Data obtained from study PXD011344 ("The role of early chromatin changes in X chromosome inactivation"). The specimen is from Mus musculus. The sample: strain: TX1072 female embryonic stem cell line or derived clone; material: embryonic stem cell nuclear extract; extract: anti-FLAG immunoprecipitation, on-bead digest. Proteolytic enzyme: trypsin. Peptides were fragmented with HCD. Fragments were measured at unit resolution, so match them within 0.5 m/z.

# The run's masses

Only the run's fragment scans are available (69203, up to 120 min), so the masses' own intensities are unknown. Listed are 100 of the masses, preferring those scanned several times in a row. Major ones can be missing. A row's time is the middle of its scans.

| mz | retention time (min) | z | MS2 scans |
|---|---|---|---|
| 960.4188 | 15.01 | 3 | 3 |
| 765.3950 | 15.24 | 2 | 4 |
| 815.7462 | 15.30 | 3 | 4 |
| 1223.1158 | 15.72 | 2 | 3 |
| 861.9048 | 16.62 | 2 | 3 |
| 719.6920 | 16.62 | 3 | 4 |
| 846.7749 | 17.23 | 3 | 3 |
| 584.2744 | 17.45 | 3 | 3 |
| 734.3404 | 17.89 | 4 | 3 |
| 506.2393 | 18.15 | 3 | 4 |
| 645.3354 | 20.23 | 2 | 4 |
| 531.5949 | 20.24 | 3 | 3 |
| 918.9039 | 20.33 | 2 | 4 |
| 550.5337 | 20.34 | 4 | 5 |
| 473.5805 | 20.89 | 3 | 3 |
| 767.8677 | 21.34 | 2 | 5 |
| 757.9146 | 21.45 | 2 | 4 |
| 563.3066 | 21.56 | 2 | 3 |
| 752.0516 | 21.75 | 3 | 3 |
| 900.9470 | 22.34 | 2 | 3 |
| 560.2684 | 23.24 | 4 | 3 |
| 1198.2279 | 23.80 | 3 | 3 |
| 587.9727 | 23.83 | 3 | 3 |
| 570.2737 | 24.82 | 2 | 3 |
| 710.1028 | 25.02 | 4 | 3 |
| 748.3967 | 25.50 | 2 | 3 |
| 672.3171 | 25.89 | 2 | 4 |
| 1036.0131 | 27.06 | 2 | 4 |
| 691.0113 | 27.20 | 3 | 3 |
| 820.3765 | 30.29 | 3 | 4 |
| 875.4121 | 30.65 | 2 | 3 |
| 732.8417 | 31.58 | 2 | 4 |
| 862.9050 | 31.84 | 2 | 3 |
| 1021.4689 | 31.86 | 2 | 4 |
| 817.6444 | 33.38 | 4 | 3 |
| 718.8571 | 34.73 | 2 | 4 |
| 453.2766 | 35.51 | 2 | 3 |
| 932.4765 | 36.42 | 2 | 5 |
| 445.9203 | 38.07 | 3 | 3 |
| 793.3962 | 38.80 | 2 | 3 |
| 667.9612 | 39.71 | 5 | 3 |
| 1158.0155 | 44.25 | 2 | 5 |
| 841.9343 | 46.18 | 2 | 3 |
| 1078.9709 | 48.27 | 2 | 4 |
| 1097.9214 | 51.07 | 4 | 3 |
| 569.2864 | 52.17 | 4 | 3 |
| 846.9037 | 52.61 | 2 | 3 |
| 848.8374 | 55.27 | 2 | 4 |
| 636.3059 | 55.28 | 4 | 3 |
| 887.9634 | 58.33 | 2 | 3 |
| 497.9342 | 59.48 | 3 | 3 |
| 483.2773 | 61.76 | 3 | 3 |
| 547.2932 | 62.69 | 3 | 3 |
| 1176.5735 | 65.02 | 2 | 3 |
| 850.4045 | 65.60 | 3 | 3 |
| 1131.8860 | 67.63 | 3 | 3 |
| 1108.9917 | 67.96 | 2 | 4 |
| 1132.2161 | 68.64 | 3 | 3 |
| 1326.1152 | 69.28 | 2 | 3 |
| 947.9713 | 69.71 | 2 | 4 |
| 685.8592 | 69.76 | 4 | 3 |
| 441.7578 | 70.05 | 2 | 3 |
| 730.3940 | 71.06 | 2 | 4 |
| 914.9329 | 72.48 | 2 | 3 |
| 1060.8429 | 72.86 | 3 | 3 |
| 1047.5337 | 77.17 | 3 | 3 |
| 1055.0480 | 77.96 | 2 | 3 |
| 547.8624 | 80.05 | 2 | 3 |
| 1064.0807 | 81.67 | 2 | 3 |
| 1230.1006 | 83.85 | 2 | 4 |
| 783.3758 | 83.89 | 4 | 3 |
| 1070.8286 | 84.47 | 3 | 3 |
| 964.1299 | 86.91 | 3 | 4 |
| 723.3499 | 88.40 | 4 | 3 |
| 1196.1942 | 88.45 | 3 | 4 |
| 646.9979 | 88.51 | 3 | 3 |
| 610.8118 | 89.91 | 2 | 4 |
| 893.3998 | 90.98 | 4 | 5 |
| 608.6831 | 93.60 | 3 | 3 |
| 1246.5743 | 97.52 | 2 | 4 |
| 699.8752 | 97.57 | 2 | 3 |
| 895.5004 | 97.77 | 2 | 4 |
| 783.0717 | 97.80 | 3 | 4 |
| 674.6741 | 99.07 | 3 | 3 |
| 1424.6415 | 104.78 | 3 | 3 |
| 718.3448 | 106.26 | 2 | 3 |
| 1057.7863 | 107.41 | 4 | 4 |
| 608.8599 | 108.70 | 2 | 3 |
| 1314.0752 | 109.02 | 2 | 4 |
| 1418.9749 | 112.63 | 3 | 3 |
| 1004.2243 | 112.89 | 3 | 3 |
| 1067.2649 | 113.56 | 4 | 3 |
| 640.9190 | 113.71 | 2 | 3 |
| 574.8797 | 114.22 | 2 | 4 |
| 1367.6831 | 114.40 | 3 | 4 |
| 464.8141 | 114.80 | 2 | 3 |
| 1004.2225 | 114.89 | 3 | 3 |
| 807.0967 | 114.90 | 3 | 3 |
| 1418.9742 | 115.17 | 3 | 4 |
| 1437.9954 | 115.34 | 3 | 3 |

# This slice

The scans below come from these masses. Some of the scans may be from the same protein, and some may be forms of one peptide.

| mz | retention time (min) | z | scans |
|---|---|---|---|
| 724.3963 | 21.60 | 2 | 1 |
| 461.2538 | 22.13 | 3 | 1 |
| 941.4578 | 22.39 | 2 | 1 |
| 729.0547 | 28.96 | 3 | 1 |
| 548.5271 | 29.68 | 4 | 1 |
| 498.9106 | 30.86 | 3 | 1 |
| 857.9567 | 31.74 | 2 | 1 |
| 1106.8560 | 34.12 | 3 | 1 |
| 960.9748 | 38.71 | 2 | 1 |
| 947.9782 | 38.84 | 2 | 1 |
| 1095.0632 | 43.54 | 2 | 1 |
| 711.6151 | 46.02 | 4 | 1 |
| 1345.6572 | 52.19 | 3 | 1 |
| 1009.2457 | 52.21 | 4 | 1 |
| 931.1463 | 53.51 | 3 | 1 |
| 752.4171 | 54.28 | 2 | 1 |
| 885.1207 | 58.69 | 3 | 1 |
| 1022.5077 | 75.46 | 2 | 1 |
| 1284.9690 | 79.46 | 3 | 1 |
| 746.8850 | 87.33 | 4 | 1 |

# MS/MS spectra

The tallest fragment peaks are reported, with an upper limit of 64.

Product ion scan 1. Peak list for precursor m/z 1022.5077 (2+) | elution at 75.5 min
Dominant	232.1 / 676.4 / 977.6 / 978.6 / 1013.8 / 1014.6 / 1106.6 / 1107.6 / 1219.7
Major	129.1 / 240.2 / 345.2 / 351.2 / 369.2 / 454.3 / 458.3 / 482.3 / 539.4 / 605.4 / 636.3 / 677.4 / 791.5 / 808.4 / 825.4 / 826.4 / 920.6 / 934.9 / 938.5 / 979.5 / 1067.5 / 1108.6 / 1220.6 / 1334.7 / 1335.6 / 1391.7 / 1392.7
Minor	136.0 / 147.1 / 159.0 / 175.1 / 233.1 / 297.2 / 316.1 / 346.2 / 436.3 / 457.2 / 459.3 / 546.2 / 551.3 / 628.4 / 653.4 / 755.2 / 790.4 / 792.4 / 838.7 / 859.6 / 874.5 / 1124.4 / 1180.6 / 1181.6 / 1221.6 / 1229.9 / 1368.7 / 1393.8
Peaks accounted for: {"y1": 175.1, "y2": 232.1, "y3": 345.2, "y4": 458.3, "y5": 605.4, "y6": 676.4, "y7": 791.5, "y8": 920.6, "y9": 977.6, "y10": 1106.6, "y11": 1219.7, "y12": 1334.7, "y13": 1391.7, "y16 2+": 838.7, "b2": 240.2, "b3": 369.2, "b4": 482.3, "b5": 539.4, "b6": 653.4, "b8": 825.4, "b9": 938.5, "b10": 1067.5, "b11": 1124.4, "b13": 1368.7, "b3-H2O": 351.2, "b6-NH3": 636.3, "b8-NH3": 808.4, "a4": 454.3, "precursor-H2O 2+": 1013.8, "y4 isotope": 459.3, "y6 isotope": 677.4, "y7 isotope": 792.4, "b8 isotope": 826.4, "y9 isotope": 978.6, "y10 isotope": 1107.6, "y11 isotope": 1220.6, "y13 isotope": 1392.7}
Putative peptide: [Gln->pyro-Glu]-QKELGNGDIEGEDAFLLGR
Estimated confidence: 0.99
Other possibilities: -

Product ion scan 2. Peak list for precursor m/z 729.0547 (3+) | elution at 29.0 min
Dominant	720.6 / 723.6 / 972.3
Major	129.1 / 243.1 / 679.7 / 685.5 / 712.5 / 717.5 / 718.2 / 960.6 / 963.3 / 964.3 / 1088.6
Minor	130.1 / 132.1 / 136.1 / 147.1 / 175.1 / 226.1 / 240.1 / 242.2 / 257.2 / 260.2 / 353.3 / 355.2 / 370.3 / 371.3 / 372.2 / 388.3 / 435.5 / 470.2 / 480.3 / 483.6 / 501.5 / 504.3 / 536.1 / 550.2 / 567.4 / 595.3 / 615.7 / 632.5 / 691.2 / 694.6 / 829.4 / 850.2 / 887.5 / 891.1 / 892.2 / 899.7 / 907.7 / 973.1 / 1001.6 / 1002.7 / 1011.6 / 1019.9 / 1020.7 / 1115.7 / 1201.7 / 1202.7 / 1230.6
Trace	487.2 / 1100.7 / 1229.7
Peaks accounted for: {"y1": 147.1, "y2": 260.2, "y3": 388.3, "y7": 887.5, "y8": 1001.6, "y8 2+": 501.5, "y10": 1229.7, "y10 2+": 615.7, "y11 2+": 679.7, "y14 2+": 850.2, "y15 2+": 907.7, "y16 2+": 972.3, "y17 3+": 691.2, "b2": 243.1, "b3": 372.2, "b4": 487.2, "b9 2+": 536.1, "b15 2+": 899.7, "b17 2+": 1019.9, "y1-H2O": 129.1, "y2-H2O": 242.2, "y3-H2O": 370.3, "y3-NH3": 371.3, "b2-NH3": 226.1, "b3-NH3": 355.2, "b4-NH3": 470.2}
Putative peptide: NQEDNKVKDLNQEIEKLK
Estimated confidence: 0.99
Other possibilities: -

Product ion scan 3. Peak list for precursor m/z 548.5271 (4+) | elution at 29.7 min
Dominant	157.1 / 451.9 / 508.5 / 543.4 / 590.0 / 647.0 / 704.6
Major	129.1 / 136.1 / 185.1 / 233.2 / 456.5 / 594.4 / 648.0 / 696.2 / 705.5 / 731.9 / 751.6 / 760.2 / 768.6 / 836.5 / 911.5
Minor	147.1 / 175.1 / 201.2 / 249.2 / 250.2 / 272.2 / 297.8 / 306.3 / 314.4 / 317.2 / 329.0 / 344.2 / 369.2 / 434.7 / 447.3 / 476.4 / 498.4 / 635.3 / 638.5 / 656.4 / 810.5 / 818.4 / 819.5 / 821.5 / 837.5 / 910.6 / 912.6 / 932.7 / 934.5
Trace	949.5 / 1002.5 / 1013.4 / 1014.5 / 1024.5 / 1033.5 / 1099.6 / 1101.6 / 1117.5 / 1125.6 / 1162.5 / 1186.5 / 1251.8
Peaks accounted for: {"y1": 175.1, "y7 2+": 451.9, "y8 2+": 508.5, "y9 2+": 590.0, "y10 2+": 647.0, "y11 2+": 704.6, "y12 2+": 768.6, "b5": 543.4, "b6": 656.4, "b6 2+": 329.0, "b9": 1013.4, "b13 2+": 760.2, "b16 3+": 635.3, "y1-H2O": 157.1, "b9-H2O 2+": 498.4, "b13-H2O 2+": 751.6, "b5 2+ or y2-NH3": 272.2, "immonium Y": 136.1}
Putative peptide: AKNNDLQDNYLTELNRNR
Estimated confidence: 0.99
Other possibilities: -

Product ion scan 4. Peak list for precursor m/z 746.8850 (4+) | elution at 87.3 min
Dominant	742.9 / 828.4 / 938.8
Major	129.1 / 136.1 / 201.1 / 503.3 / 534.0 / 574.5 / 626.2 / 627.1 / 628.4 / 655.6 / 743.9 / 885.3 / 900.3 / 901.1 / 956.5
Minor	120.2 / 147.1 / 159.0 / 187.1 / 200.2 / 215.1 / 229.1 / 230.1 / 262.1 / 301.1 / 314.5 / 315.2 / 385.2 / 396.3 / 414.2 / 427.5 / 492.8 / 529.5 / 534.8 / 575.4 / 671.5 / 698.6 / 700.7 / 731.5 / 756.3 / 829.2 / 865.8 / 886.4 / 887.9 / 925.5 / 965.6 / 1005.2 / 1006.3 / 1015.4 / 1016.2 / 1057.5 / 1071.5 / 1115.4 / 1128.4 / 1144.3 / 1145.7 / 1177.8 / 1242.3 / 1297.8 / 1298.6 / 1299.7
Peaks accounted for: {"y1": 147.1, "y2": 262.1, "y4": 503.3, "y6": 731.5, "y15 2+": 900.3, "y17 2+": 1015.4, "y19 2+": 1115.4, "b3": 385.2, "b6": 756.3, "b7": 885.3, "b9": 1057.5, "b9 2+": 529.5, "b11": 1299.7, "b21 3+": 828.4, "a1 or y1-H2O": 129.1, "y9-NH3 or b18 2+": 1071.5, "b7 isotope": 886.4}
Putative peptide: RLDELEEATKNLQRAEDELLDLQDK
Estimated confidence: 0.99
Other possibilities: -

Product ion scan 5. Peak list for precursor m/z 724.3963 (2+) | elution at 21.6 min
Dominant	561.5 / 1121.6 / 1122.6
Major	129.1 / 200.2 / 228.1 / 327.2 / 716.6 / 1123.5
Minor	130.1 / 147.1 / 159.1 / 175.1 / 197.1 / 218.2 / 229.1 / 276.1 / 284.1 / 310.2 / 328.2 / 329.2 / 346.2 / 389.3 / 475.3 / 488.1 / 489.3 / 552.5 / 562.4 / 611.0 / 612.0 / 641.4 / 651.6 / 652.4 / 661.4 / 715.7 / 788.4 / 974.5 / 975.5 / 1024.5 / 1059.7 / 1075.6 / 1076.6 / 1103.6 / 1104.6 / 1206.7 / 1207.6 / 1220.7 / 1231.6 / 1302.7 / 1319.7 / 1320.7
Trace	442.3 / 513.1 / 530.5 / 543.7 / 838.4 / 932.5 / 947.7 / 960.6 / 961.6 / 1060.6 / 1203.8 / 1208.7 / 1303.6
Peaks accounted for: {"y1": 147.1, "y2": 276.1, "y3": 389.3, "y6": 716.6, "y11": 1075.6, "y12": 1206.7, "y13": 1319.7, "b10": 960.6, "b11": 1059.7, "y1-H2O": 129.1, "y13-NH3": 1302.7, "a10": 932.5, "precursor-H2O 2+": 715.7, "b11 isotope": 1060.6, "y11 isotope": 1076.6, "y12 isotope": 1207.6, "y13-NH3 isotope": 1303.6, "y13 isotope": 1320.7}
Putative peptide: KIMGGSGTEVVLEK
Estimated confidence: 0.90
Other possibilities: -

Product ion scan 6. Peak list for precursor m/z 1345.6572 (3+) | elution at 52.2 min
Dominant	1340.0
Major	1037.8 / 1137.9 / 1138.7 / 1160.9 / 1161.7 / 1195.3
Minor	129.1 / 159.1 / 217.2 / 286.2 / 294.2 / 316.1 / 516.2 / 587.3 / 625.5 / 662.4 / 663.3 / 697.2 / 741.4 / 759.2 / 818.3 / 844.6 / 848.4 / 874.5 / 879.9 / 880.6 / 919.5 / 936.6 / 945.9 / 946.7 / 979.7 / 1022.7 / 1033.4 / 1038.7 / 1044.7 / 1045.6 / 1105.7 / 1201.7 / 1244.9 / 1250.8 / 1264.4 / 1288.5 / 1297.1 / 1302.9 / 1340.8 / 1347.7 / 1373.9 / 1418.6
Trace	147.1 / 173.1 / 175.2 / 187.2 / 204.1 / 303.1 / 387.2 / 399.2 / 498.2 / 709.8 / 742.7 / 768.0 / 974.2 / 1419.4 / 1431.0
Peaks accounted for: {"y1": 147.1, "y3": 303.1, "y7": 662.4, "y9": 874.5, "y20 2+": 1037.8, "y22 3+": 768.0, "y26 2+": 1373.9, "y34 3+": 1201.7, "b2": 173.1, "b3": 286.2, "b8": 919.5, "b9": 1033.4, "b12": 1288.5, "y1-H2O": 129.1, "y7 isotope": 663.3}
Putative peptide: TALFENDKNAAIENDSVKPTRPSSNAIEFPDANCAGVK as its M+1 isotope
Estimated confidence: 0.30
Other possibilities: -

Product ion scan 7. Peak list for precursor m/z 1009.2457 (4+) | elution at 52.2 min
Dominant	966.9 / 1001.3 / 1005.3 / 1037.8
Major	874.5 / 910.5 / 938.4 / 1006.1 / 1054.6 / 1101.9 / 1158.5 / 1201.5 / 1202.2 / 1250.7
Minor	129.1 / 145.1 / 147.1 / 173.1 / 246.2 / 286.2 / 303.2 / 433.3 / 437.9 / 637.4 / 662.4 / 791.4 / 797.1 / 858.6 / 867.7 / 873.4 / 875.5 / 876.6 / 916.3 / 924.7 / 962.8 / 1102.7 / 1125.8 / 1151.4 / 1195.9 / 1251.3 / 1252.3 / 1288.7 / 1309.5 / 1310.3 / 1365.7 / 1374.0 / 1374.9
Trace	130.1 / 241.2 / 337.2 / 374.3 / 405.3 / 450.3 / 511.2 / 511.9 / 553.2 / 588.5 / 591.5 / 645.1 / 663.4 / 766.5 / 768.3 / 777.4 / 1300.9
Peaks accounted for: {"y1": 147.1, "y2": 246.2, "y3": 303.2, "y4": 374.3, "y6": 591.5, "y7": 662.4, "y8": 777.4, "y9": 874.5, "y9 2+": 437.9, "y10 2+": 511.2, "y15 2+": 768.3, "y18 2+": 938.4, "y20 2+": 1037.8, "y21 2+": 1101.9, "y22 2+": 1151.4, "y23 3+": 797.1, "y25 2+": 1309.5, "y25 3+": 873.4, "y26 2+": 1374.0, "y26 3+": 916.3, "y29 3+": 1001.3, "y34 3+": 1201.5, "b2": 173.1, "b3": 286.2, "b4": 433.3, "b7": 791.4, "b11 2+": 588.5, "b12": 1288.7, "b26 3+": 924.7, "b29 3+": 1054.6, "y1-H2O": 129.1, "a2": 145.1, "a4": 405.3, "y7 isotope": 663.4, "y9 isotope": 875.5}
Putative peptide: TALFENDKNAAIENDSVKPTRPSSNAIEFPDANCAGVK
Estimated confidence: 0.99
Other possibilities: -

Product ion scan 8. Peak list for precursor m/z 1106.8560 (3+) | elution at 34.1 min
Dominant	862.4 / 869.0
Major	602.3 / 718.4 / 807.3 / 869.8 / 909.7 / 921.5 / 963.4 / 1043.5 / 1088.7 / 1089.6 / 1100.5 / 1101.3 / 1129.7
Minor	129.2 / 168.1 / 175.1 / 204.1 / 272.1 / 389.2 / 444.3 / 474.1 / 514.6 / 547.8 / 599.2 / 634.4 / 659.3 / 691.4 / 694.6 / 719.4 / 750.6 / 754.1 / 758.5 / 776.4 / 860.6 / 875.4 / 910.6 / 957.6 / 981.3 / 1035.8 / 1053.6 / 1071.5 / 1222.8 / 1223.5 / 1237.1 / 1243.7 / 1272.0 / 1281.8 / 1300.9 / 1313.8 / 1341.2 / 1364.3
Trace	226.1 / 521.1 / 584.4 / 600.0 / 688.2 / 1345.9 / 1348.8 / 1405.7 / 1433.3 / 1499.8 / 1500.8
Peaks accounted for: {"y2": 204.1, "y4": 444.3, "y17 2+": 860.6, "y18 2+": 909.7, "y22 2+": 1129.7, "y24 2+": 1222.8, "y25 2+": 1272.0, "b7": 776.4, "b8": 875.4, "b13 2+": 694.6, "b14": 1500.8, "b18 2+": 921.5, "y1-H2O": 129.2, "y19-H2O 2+": 957.6, "b22 3+ or b7-H2O": 758.5}
Putative peptide: TFSDSTHVSVPNDIVGKGDKTSDLSSEAHCGK
Estimated confidence: 0.90
Other possibilities: -

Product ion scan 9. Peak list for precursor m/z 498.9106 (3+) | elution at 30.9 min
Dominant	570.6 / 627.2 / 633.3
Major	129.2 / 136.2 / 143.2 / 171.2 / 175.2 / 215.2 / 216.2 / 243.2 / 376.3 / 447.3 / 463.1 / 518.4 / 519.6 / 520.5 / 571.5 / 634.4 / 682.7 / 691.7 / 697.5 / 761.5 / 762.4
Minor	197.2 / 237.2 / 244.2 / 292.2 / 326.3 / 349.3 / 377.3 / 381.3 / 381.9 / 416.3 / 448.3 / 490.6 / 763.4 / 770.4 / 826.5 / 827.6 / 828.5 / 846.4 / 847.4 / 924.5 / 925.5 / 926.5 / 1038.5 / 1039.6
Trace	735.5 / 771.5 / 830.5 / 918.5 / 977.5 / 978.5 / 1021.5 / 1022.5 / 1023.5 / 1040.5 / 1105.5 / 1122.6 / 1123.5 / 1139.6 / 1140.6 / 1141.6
Peaks accounted for: {"y1": 175.2, "y3": 376.3, "y4": 447.3, "y5": 518.4, "y6": 633.3, "y7": 761.5, "y7 2+": 381.3, "y8": 924.5, "y8 2+": 463.1, "y9": 1038.5, "y10": 1139.6, "y10 2+": 570.6, "y11 2+": 627.2, "y12 2+": 691.7, "b2": 243.2, "b8": 977.5, "y9-NH3": 1021.5, "a2": 215.2, "immonium Y": 136.2, "y4 isotope": 448.3, "y6 isotope": 634.4, "y7 isotope": 762.4, "y9 isotope": 1039.6, "y10 isotope": 1140.6}
Putative peptide: [Acetyl]-AELTNYKDAASNR
Estimated confidence: 0.99
Other possibilities: -

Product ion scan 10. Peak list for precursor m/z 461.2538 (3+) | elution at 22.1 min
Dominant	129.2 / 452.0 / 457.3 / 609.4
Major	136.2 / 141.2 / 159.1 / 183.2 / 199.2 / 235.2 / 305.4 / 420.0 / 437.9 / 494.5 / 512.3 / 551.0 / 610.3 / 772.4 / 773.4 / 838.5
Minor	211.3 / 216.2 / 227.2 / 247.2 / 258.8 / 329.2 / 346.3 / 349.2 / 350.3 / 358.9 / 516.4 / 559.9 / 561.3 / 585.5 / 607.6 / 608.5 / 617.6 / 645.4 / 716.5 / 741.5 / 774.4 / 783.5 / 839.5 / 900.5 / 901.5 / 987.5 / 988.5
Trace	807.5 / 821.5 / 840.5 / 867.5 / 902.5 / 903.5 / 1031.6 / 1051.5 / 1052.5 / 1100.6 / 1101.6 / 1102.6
Peaks accounted for: {"y3": 349.2, "y4": 512.3, "y5": 609.4, "y5 2+": 305.4, "y6": 772.4, "y7": 900.5, "y8": 987.5, "y8 2+": 494.5, "y9": 1100.6, "y9 2+": 551.0, "y10 2+": 607.6, "y11 3+": 437.9, "a2": 141.2, "immonium Y": 136.2, "y7 isotope": 901.5, "y8 isotope": 988.5, "y9 isotope": 1101.6}
Putative peptide: APILSKYPYSSR
Estimated confidence: 0.99
Other possibilities: -

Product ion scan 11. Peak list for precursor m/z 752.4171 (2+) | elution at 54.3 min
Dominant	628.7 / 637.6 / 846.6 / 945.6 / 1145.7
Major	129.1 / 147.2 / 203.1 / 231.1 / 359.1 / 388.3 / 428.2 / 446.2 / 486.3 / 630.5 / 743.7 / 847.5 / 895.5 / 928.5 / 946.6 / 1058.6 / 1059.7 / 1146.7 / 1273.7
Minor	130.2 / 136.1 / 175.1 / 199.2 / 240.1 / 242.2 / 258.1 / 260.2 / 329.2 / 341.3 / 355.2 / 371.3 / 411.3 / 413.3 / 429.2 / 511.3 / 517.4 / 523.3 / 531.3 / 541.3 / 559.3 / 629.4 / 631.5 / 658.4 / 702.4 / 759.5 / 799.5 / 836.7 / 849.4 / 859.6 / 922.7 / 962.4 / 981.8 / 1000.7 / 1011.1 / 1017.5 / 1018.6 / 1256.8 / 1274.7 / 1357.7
Peaks accounted for: {"y1": 147.2, "y2": 260.2, "y3": 388.3, "y4": 517.4, "y5": 630.5, "y6": 759.5, "y7": 846.6, "y8": 945.6, "y9": 1058.6, "y10": 1145.7, "y11": 1273.7, "y11 2+": 637.6, "b2": 231.1, "b3": 359.1, "b4": 446.2, "b5": 559.3, "b6": 658.4, "b12": 1357.7, "y1-H2O": 129.1, "y2-H2O": 242.2, "y8-NH3": 928.5, "y11-NH3": 1256.8, "b4-H2O": 428.2, "b5-H2O": 541.3, "a2": 203.1, "a5": 531.3, "y3-NH3 or y6-H2O 2+": 371.3, "precursor-H2O 2+": 743.7, "y7 isotope": 847.5, "y8 isotope": 946.6, "y9 isotope": 1059.7, "y10 isotope": 1146.7, "y11 isotope": 1274.7}
Putative peptide: TEQSLVSELEKLK
Estimated confidence: 0.99
Other possibilities: -

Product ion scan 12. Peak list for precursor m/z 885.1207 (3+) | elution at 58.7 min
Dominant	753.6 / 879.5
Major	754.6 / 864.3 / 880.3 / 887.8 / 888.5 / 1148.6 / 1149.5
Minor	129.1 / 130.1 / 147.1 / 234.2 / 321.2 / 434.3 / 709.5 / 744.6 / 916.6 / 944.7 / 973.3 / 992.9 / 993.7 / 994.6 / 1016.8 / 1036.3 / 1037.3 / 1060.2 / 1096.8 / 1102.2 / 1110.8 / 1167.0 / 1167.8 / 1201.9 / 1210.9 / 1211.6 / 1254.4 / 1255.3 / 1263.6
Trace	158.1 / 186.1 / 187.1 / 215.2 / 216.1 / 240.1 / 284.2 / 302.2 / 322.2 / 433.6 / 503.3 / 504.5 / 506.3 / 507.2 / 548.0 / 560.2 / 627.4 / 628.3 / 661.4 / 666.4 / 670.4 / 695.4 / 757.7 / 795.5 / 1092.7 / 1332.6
Peaks accounted for: {"y1": 147.1, "y2": 234.2, "y3": 321.2, "y4": 434.3, "y9": 879.5, "y14 2+": 753.6, "b2": 186.1, "b10": 1148.6, "b15 2+": 887.8, "b16 2+": 916.6, "b17 2+": 973.3, "b19 2+": 1060.2, "b20 2+": 1110.8, "b21 2+": 1167.0, "b22 2+": 1210.9, "b23 2+": 1254.4, "y1-H2O": 129.1, "y2-H2O": 216.1, "a2": 158.1, "b12 2+ or y7": 709.5, "b22-H2O 2+ or b22-NH3 2+": 1201.9, "y9 isotope": 880.3, "b10 isotope": 1149.5}
Putative peptide: NASTFLERNDLRIEDGISSTLSSK
Estimated confidence: 0.99
Other possibilities: -

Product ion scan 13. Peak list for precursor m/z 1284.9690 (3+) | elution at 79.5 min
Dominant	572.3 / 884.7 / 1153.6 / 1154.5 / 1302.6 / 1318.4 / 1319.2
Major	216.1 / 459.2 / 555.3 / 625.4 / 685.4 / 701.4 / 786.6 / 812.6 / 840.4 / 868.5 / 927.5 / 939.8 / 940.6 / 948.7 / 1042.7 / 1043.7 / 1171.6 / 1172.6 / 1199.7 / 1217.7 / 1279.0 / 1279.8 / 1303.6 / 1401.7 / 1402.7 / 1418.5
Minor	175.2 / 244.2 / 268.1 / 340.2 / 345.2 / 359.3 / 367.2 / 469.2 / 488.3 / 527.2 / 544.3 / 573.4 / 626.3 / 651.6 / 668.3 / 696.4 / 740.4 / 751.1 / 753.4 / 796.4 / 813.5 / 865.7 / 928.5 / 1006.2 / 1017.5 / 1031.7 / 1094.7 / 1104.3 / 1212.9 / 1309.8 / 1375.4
Peaks accounted for: {"y1": 175.2, "y3": 359.3, "y4": 488.3, "y5": 625.4, "y6": 753.4, "y7": 840.4, "y8": 927.5, "y9": 1042.7, "y10": 1171.6, "y11": 1302.6, "y12": 1401.7, "y12 2+": 701.4, "y13 2+": 751.1, "y14 2+": 786.6, "y16 2+": 884.7, "y17 2+": 948.7, "y18 2+": 1006.2, "y24 2+": 1318.4, "y26 2+": 1418.5, "b2": 216.1, "b3": 345.2, "b4": 459.2, "b5": 572.3, "b6": 685.4, "b9": 1017.5, "b5-NH3": 555.3, "b6-NH3": 668.3, "b7-NH3": 796.4, "b11-H2O": 1199.7, "a5": 544.3, "y22 2+ or y33 3+": 1212.9, "precursor-H2O 3+": 1279.0, "b5 isotope": 573.4, "y5 isotope": 626.3, "y8 isotope": 928.5, "y9 isotope": 1043.7, "y10 isotope": 1172.6, "y11 isotope": 1303.6, "y12 isotope": 1402.7}
Putative peptide: SQENILQGFSLPNKEGVDQPVAVVMEDSSQHEALR as its M+1 isotope
Estimated confidence: 0.70
Other possibilities: SQENILQGFSLPNKEGVDQ[Deamidated]PVAVVMEDSSQHEALR (0.10); SQENILQGFSLPN[Deamidated]KEGVDQPVAVVMEDSSQHEALR (0.05)

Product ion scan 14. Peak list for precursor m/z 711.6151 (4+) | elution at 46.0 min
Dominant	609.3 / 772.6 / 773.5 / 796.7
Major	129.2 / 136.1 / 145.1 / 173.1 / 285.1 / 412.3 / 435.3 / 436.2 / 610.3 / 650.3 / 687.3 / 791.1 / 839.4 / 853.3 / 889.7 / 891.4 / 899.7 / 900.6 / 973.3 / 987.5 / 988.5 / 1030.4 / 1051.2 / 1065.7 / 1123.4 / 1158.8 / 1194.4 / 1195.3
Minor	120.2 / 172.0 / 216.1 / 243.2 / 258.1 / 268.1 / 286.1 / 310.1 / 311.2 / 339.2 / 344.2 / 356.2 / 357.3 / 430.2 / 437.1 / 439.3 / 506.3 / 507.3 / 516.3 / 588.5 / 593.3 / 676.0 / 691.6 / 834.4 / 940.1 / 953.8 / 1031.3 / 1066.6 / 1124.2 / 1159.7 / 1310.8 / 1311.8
Against scan 10, this peptide measures about 1461.69 Da heavier. The peaks in common include that scan's y5, y7 and y8.
Peaks accounted for: {"y5": 609.3, "y7": 900.6, "y8": 987.5, "y11": 1310.8, "y16 2+": 899.7, "y17 2+": 973.3, "y18 2+": 1030.4, "y18 3+": 687.3, "y19 2+": 1065.7, "y20 2+": 1123.4, "y21 2+": 1158.8, "y22 2+": 1194.4, "y22 3+": 796.7, "y23 3+": 834.4, "y24 3+": 853.3, "y25 3+": 891.4, "b2": 173.1, "b4": 344.2, "b5-H2O": 439.3, "a2": 145.1, "y12 2+ or b21 3+": 691.6, "immonium F": 120.2, "immonium Y": 136.1, "y5 isotope": 610.3, "y8 isotope": 988.5, "y11 isotope": 1311.8}
Putative peptide: TANGLAADANFSNSKAPILSKYPYSSR
Estimated confidence: 0.99
Other possibilities: -

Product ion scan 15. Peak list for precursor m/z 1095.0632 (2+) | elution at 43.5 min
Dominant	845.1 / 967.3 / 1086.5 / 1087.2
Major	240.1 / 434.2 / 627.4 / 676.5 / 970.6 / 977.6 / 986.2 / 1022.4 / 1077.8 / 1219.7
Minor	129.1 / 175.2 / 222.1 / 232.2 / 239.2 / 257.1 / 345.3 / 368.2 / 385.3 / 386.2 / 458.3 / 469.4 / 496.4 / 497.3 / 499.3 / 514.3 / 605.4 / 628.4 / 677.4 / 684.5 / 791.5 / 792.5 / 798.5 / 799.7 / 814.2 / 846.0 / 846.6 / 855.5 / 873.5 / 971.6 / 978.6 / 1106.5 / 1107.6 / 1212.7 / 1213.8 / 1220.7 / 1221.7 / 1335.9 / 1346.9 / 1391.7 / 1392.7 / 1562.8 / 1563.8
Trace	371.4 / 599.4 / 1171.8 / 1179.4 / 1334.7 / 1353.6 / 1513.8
Compared with scan 1, this peptide measures about 145.11 Da heavier. Recurring here: scan 1's y5, y6, y7, y9, y10, y11, y12 and y13. Moved by the same mass: scan 1's b2 to 385.3 (b3 here), b3 to 514.3 (b4 here), b4 to 627.4 (b5 here), b5 to 684.5 (b6 here), b6 to 798.5 (b7 here).
Peaks accounted for: {"y1": 175.2, "y2": 232.2, "y3": 345.3, "y4": 458.3, "y5": 605.4, "y6": 676.5, "y7": 791.5, "y9": 977.6, "y10": 1106.5, "y11": 1219.7, "y12": 1334.7, "y13": 1391.7, "y15": 1562.8, "y18 2+": 967.3, "b2": 257.1, "b3": 385.3, "b4": 514.3, "b5": 627.4, "b6": 684.5, "b7": 798.5, "b8": 855.5, "b9": 970.6, "b11": 1212.7, "b14": 1513.8, "b2-H2O": 239.2, "b2-NH3": 240.1, "b3-NH3": 368.2, "b4-H2O": 496.4, "a5": 599.4, "precursor-H2O 2+": 1086.5, "b5 isotope": 628.4, "y6 isotope": 677.4, "b7 isotope": 799.7, "b9 isotope": 971.6, "y9 isotope": 978.6, "y10 isotope": 1107.6, "b11 isotope": 1213.8, "y11 isotope": 1220.7, "y13 isotope": 1392.7, "y15 isotope": 1563.8}
Putative peptide: KQKELGNGDIEGEDAFLLGR
Estimated confidence: 0.99
Other possibilities: -

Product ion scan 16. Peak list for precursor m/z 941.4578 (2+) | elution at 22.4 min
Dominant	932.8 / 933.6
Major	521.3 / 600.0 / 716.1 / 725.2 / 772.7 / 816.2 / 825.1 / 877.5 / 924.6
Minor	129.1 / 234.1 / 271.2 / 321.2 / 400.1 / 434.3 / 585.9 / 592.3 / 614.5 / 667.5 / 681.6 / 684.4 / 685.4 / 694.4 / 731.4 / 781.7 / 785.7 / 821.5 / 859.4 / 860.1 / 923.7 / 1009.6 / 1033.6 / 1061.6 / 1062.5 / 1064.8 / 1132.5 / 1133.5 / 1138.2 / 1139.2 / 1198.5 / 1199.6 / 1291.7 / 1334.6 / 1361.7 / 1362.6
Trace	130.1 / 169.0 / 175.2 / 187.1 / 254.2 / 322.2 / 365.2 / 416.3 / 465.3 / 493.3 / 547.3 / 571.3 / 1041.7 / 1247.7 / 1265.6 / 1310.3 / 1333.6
Peaks accounted for: {"y2": 234.1, "y3": 321.2, "y4": 434.3, "y5": 521.3, "y6": 684.4, "y7": 821.5, "b2": 271.2, "b3": 400.1, "b4": 547.3, "b6": 731.4, "b9": 1061.6, "b10": 1198.5, "b10 2+": 600.0, "b11": 1361.7, "b11 2+": 681.6, "b12 2+": 725.2, "b14 2+": 825.1, "y1-H2O": 129.1, "y4-H2O": 416.3, "y11-NH3": 1247.7, "b2-NH3": 254.2, "a9": 1033.6, "a11": 1333.6, "precursor-H2O 2+": 932.8, "y6 isotope": 685.4, "b9 isotope": 1062.5, "b10 isotope": 1199.6}
Putative peptide: NREFALSNEHYSLSSK
Estimated confidence: 0.99
Other possibilities: -

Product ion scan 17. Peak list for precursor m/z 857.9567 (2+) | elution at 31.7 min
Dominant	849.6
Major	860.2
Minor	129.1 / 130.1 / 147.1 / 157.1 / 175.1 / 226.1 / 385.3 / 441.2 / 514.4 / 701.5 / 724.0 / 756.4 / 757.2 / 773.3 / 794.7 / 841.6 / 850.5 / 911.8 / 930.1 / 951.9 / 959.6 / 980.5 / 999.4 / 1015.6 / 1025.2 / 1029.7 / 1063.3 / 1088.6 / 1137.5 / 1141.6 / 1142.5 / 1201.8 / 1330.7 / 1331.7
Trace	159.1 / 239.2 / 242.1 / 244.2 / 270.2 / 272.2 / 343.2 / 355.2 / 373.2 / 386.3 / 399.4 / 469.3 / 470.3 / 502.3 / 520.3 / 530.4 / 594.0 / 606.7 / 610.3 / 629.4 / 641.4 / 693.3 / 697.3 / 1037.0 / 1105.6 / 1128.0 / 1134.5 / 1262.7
Peaks accounted for: {"y1": 175.1, "y4": 530.4, "y8": 959.6, "y9": 1088.6, "y10": 1201.8, "y11": 1330.7, "b2": 270.2, "b3": 385.3, "b4": 514.4, "b6": 756.4, "y1-H2O": 157.1, "y3-NH3": 399.4, "b5-NH3": 610.3, "a1": 129.1, "a2": 242.1, "b3 isotope": 386.3, "y11 isotope": 1331.7}
Putative peptide: RLDELEEATKNLQR
Estimated confidence: 0.99
Other possibilities: -

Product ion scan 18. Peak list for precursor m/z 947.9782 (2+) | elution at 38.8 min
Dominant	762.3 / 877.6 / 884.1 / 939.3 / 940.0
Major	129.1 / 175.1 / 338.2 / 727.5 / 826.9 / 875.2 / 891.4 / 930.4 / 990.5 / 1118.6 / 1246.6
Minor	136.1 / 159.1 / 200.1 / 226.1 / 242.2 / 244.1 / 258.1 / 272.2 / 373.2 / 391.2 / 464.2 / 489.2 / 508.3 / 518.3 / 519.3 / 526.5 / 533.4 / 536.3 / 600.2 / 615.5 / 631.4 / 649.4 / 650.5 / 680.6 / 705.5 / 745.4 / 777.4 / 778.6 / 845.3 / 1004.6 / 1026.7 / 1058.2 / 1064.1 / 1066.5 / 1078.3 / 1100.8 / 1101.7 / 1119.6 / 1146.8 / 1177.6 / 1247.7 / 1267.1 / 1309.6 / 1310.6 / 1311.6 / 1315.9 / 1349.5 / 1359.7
Peaks accounted for: {"y4": 519.3, "y7": 891.4, "y8": 990.5, "y9": 1118.6, "y10": 1246.6, "y11 2+": 680.6, "b3": 258.1, "b4": 373.2, "b5": 536.3, "b6": 649.4, "b7": 777.4, "b9": 1004.6, "b11": 1247.7, "b15 2+": 875.2, "y1-H2O": 129.1, "y2-H2O": 244.1, "y6-NH3": 745.4, "b5-H2O": 518.3, "a5": 508.3, "y6 or y12 2+": 762.3, "y11 or b12-NH3": 1359.7, "precursor-H2O 2+": 939.3, "immonium Y": 136.1, "b6 isotope": 650.5, "y9 isotope": 1119.6}
Putative peptide: GSLDYLKQVENETRDK
Estimated confidence: 0.99
Other possibilities: -

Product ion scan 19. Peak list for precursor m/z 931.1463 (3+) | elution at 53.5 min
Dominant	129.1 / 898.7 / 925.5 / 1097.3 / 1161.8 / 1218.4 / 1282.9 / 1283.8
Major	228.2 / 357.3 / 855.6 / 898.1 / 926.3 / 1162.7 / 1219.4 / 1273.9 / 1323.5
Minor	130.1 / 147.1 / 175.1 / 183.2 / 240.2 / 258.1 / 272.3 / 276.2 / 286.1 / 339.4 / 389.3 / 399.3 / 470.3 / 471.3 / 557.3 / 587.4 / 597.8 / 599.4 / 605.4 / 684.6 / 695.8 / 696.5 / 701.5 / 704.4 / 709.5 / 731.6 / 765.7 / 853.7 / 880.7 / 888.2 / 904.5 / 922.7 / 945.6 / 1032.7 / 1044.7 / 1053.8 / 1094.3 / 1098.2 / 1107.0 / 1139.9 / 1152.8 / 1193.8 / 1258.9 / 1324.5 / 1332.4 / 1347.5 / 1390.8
Peaks accounted for: {"y1": 147.1, "y2": 276.2, "y3": 389.3, "y5": 605.4, "y6": 704.4, "y8": 904.5, "y9": 1032.7, "y12": 1390.8, "y12 2+": 695.8, "y15 2+": 888.2, "y16 2+": 945.6, "y18 2+": 1053.8, "y19 2+": 1097.3, "y21 2+": 1218.4, "y22 2+": 1282.9, "y22 3+": 855.6, "y23 3+": 898.1, "b2": 228.2, "b3": 357.3, "b4": 470.3, "b5": 599.4, "b12 2+": 701.5, "b13 2+": 765.7, "b15 2+": 880.7, "b19 2+": 1094.3, "b22 2+": 1258.9, "b23 2+": 1323.5, "y1-H2O": 129.1, "y2-H2O": 258.1, "y20-H2O 2+": 1152.8, "b3-H2O": 339.4, "b18 2+ or y18-H2O 2+": 1044.7, "y20 2+ or y10": 1161.8, "precursor-H2O 3+": 925.5}
Putative peptide: VKELESSEDRLDKTEQSLVSELEK
Estimated confidence: 0.99
Other possibilities: -

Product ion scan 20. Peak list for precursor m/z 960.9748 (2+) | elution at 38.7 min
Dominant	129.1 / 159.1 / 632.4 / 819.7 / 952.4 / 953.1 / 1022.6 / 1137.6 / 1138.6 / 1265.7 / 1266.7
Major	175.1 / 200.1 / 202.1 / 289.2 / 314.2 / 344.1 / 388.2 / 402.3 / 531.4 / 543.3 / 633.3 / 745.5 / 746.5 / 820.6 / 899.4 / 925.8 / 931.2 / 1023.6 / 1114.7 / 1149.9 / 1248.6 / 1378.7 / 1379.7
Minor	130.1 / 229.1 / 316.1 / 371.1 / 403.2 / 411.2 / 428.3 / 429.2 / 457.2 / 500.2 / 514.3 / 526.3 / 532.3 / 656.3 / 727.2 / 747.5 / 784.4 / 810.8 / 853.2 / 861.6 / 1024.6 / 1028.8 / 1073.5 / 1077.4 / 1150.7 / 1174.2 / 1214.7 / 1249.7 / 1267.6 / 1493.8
Against scan 3, the neutral mass is about 270.14 Da lighter. Shared peaks include that scan's b5, b6 and y1.
Peaks accounted for: {"y1": 175.1, "y2": 289.2, "y3": 402.3, "y4": 531.4, "y5": 632.4, "y6": 745.5, "y8": 1022.6, "y9": 1137.6, "y10": 1265.7, "y11": 1378.7, "y12": 1493.8, "y14 2+": 861.6, "y15 2+": 925.8, "b2": 200.1, "b3": 314.2, "b4": 428.3, "b5": 543.3, "b6": 656.3, "b7": 784.4, "b8": 899.4, "y4-NH3": 514.3, "y10-NH3": 1248.6, "b4-NH3": 411.2, "b5-NH3": 526.3, "precursor-H2O 2+": 952.4, "y3 isotope": 403.2, "y4 isotope": 532.3, "y5 isotope": 633.3, "y6 isotope": 746.5, "y8 isotope": 1023.6, "y9 isotope": 1138.6, "y10-NH3 isotope": 1249.7, "y10 isotope": 1266.7, "y11 isotope": 1379.7}
Putative peptide: AKNNDLQDNYLTELNR
Estimated confidence: 0.99
Other possibilities: -

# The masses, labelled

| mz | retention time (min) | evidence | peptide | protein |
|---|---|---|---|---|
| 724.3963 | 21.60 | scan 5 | KIMGGSGTEVVLEK | Luzp1 |
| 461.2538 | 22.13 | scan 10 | APILSKYPYSSR | Luzp1 |
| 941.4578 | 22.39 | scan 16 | NREFALSNEHYSLSSK | Luzp1 |
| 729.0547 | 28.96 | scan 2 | NQEDNKVKDLNQEIEKLK | Luzp1 |
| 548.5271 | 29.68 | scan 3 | AKNNDLQDNYLTELNRNR | Luzp1 |
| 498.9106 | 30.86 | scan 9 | [Acetyl]-AELTNYKDAASNR | Luzp1 |
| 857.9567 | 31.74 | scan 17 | RLDELEEATKNLQR | Luzp1 |
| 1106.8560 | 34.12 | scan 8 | TFSDSTHVSVPNDIVGKGDKTSDLSSEAHCGK | Luzp1 |
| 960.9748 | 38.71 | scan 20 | AKNNDLQDNYLTELNR | Luzp1 |
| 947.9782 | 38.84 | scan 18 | GSLDYLKQVENETRDK | Luzp1 |
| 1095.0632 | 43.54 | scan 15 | KQKELGNGDIEGEDAFLLGR | Luzp1 |
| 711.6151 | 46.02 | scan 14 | TANGLAADANFSNSKAPILSKYPYSSR | Luzp1 |
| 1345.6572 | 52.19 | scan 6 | TALFENDKNAAIENDSVKPTRPSSNAIEFPDANCAGVK as its M+1 isotope (only a guess) | Luzp1, if the peptide is right |
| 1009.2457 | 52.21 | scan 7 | TALFENDKNAAIENDSVKPTRPSSNAIEFPDANCAGVK | Luzp1 |
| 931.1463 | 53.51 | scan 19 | VKELESSEDRLDKTEQSLVSELEK | Luzp1 |
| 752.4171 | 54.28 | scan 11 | TEQSLVSELEKLK | Luzp1 |
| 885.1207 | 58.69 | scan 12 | NASTFLERNDLRIEDGISSTLSSK | Luzp1 |
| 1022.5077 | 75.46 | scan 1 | [Gln->pyro-Glu]-QKELGNGDIEGEDAFLLGR | Luzp1 |
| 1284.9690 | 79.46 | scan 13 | SQENILQGFSLPNKEGVDQPVAVVMEDSSQHEALR as its M+1 isotope (modification uncertain) | Luzp1 |
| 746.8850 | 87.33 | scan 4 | RLDELEEATKNLQRAEDELLDLQDK | Luzp1 |

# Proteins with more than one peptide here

- Scans 1, 2, 3, 4, 5, 7, 8, 9, 10, 11, 12, 13, 14, 15, 16, 17, 18, 19 and 20: 19 peptides of Leucine zipper protein 1 (Luzp1, Q8R4U7). These scans cover residues 2-14, 26-50, 162-187, 231-254, 260-275, 283-300, 318-335, 350-369, 405-420, 511-542, 585-646, 703-740 and 768-781 of its 1068 residues. Scan 6 may belong here too.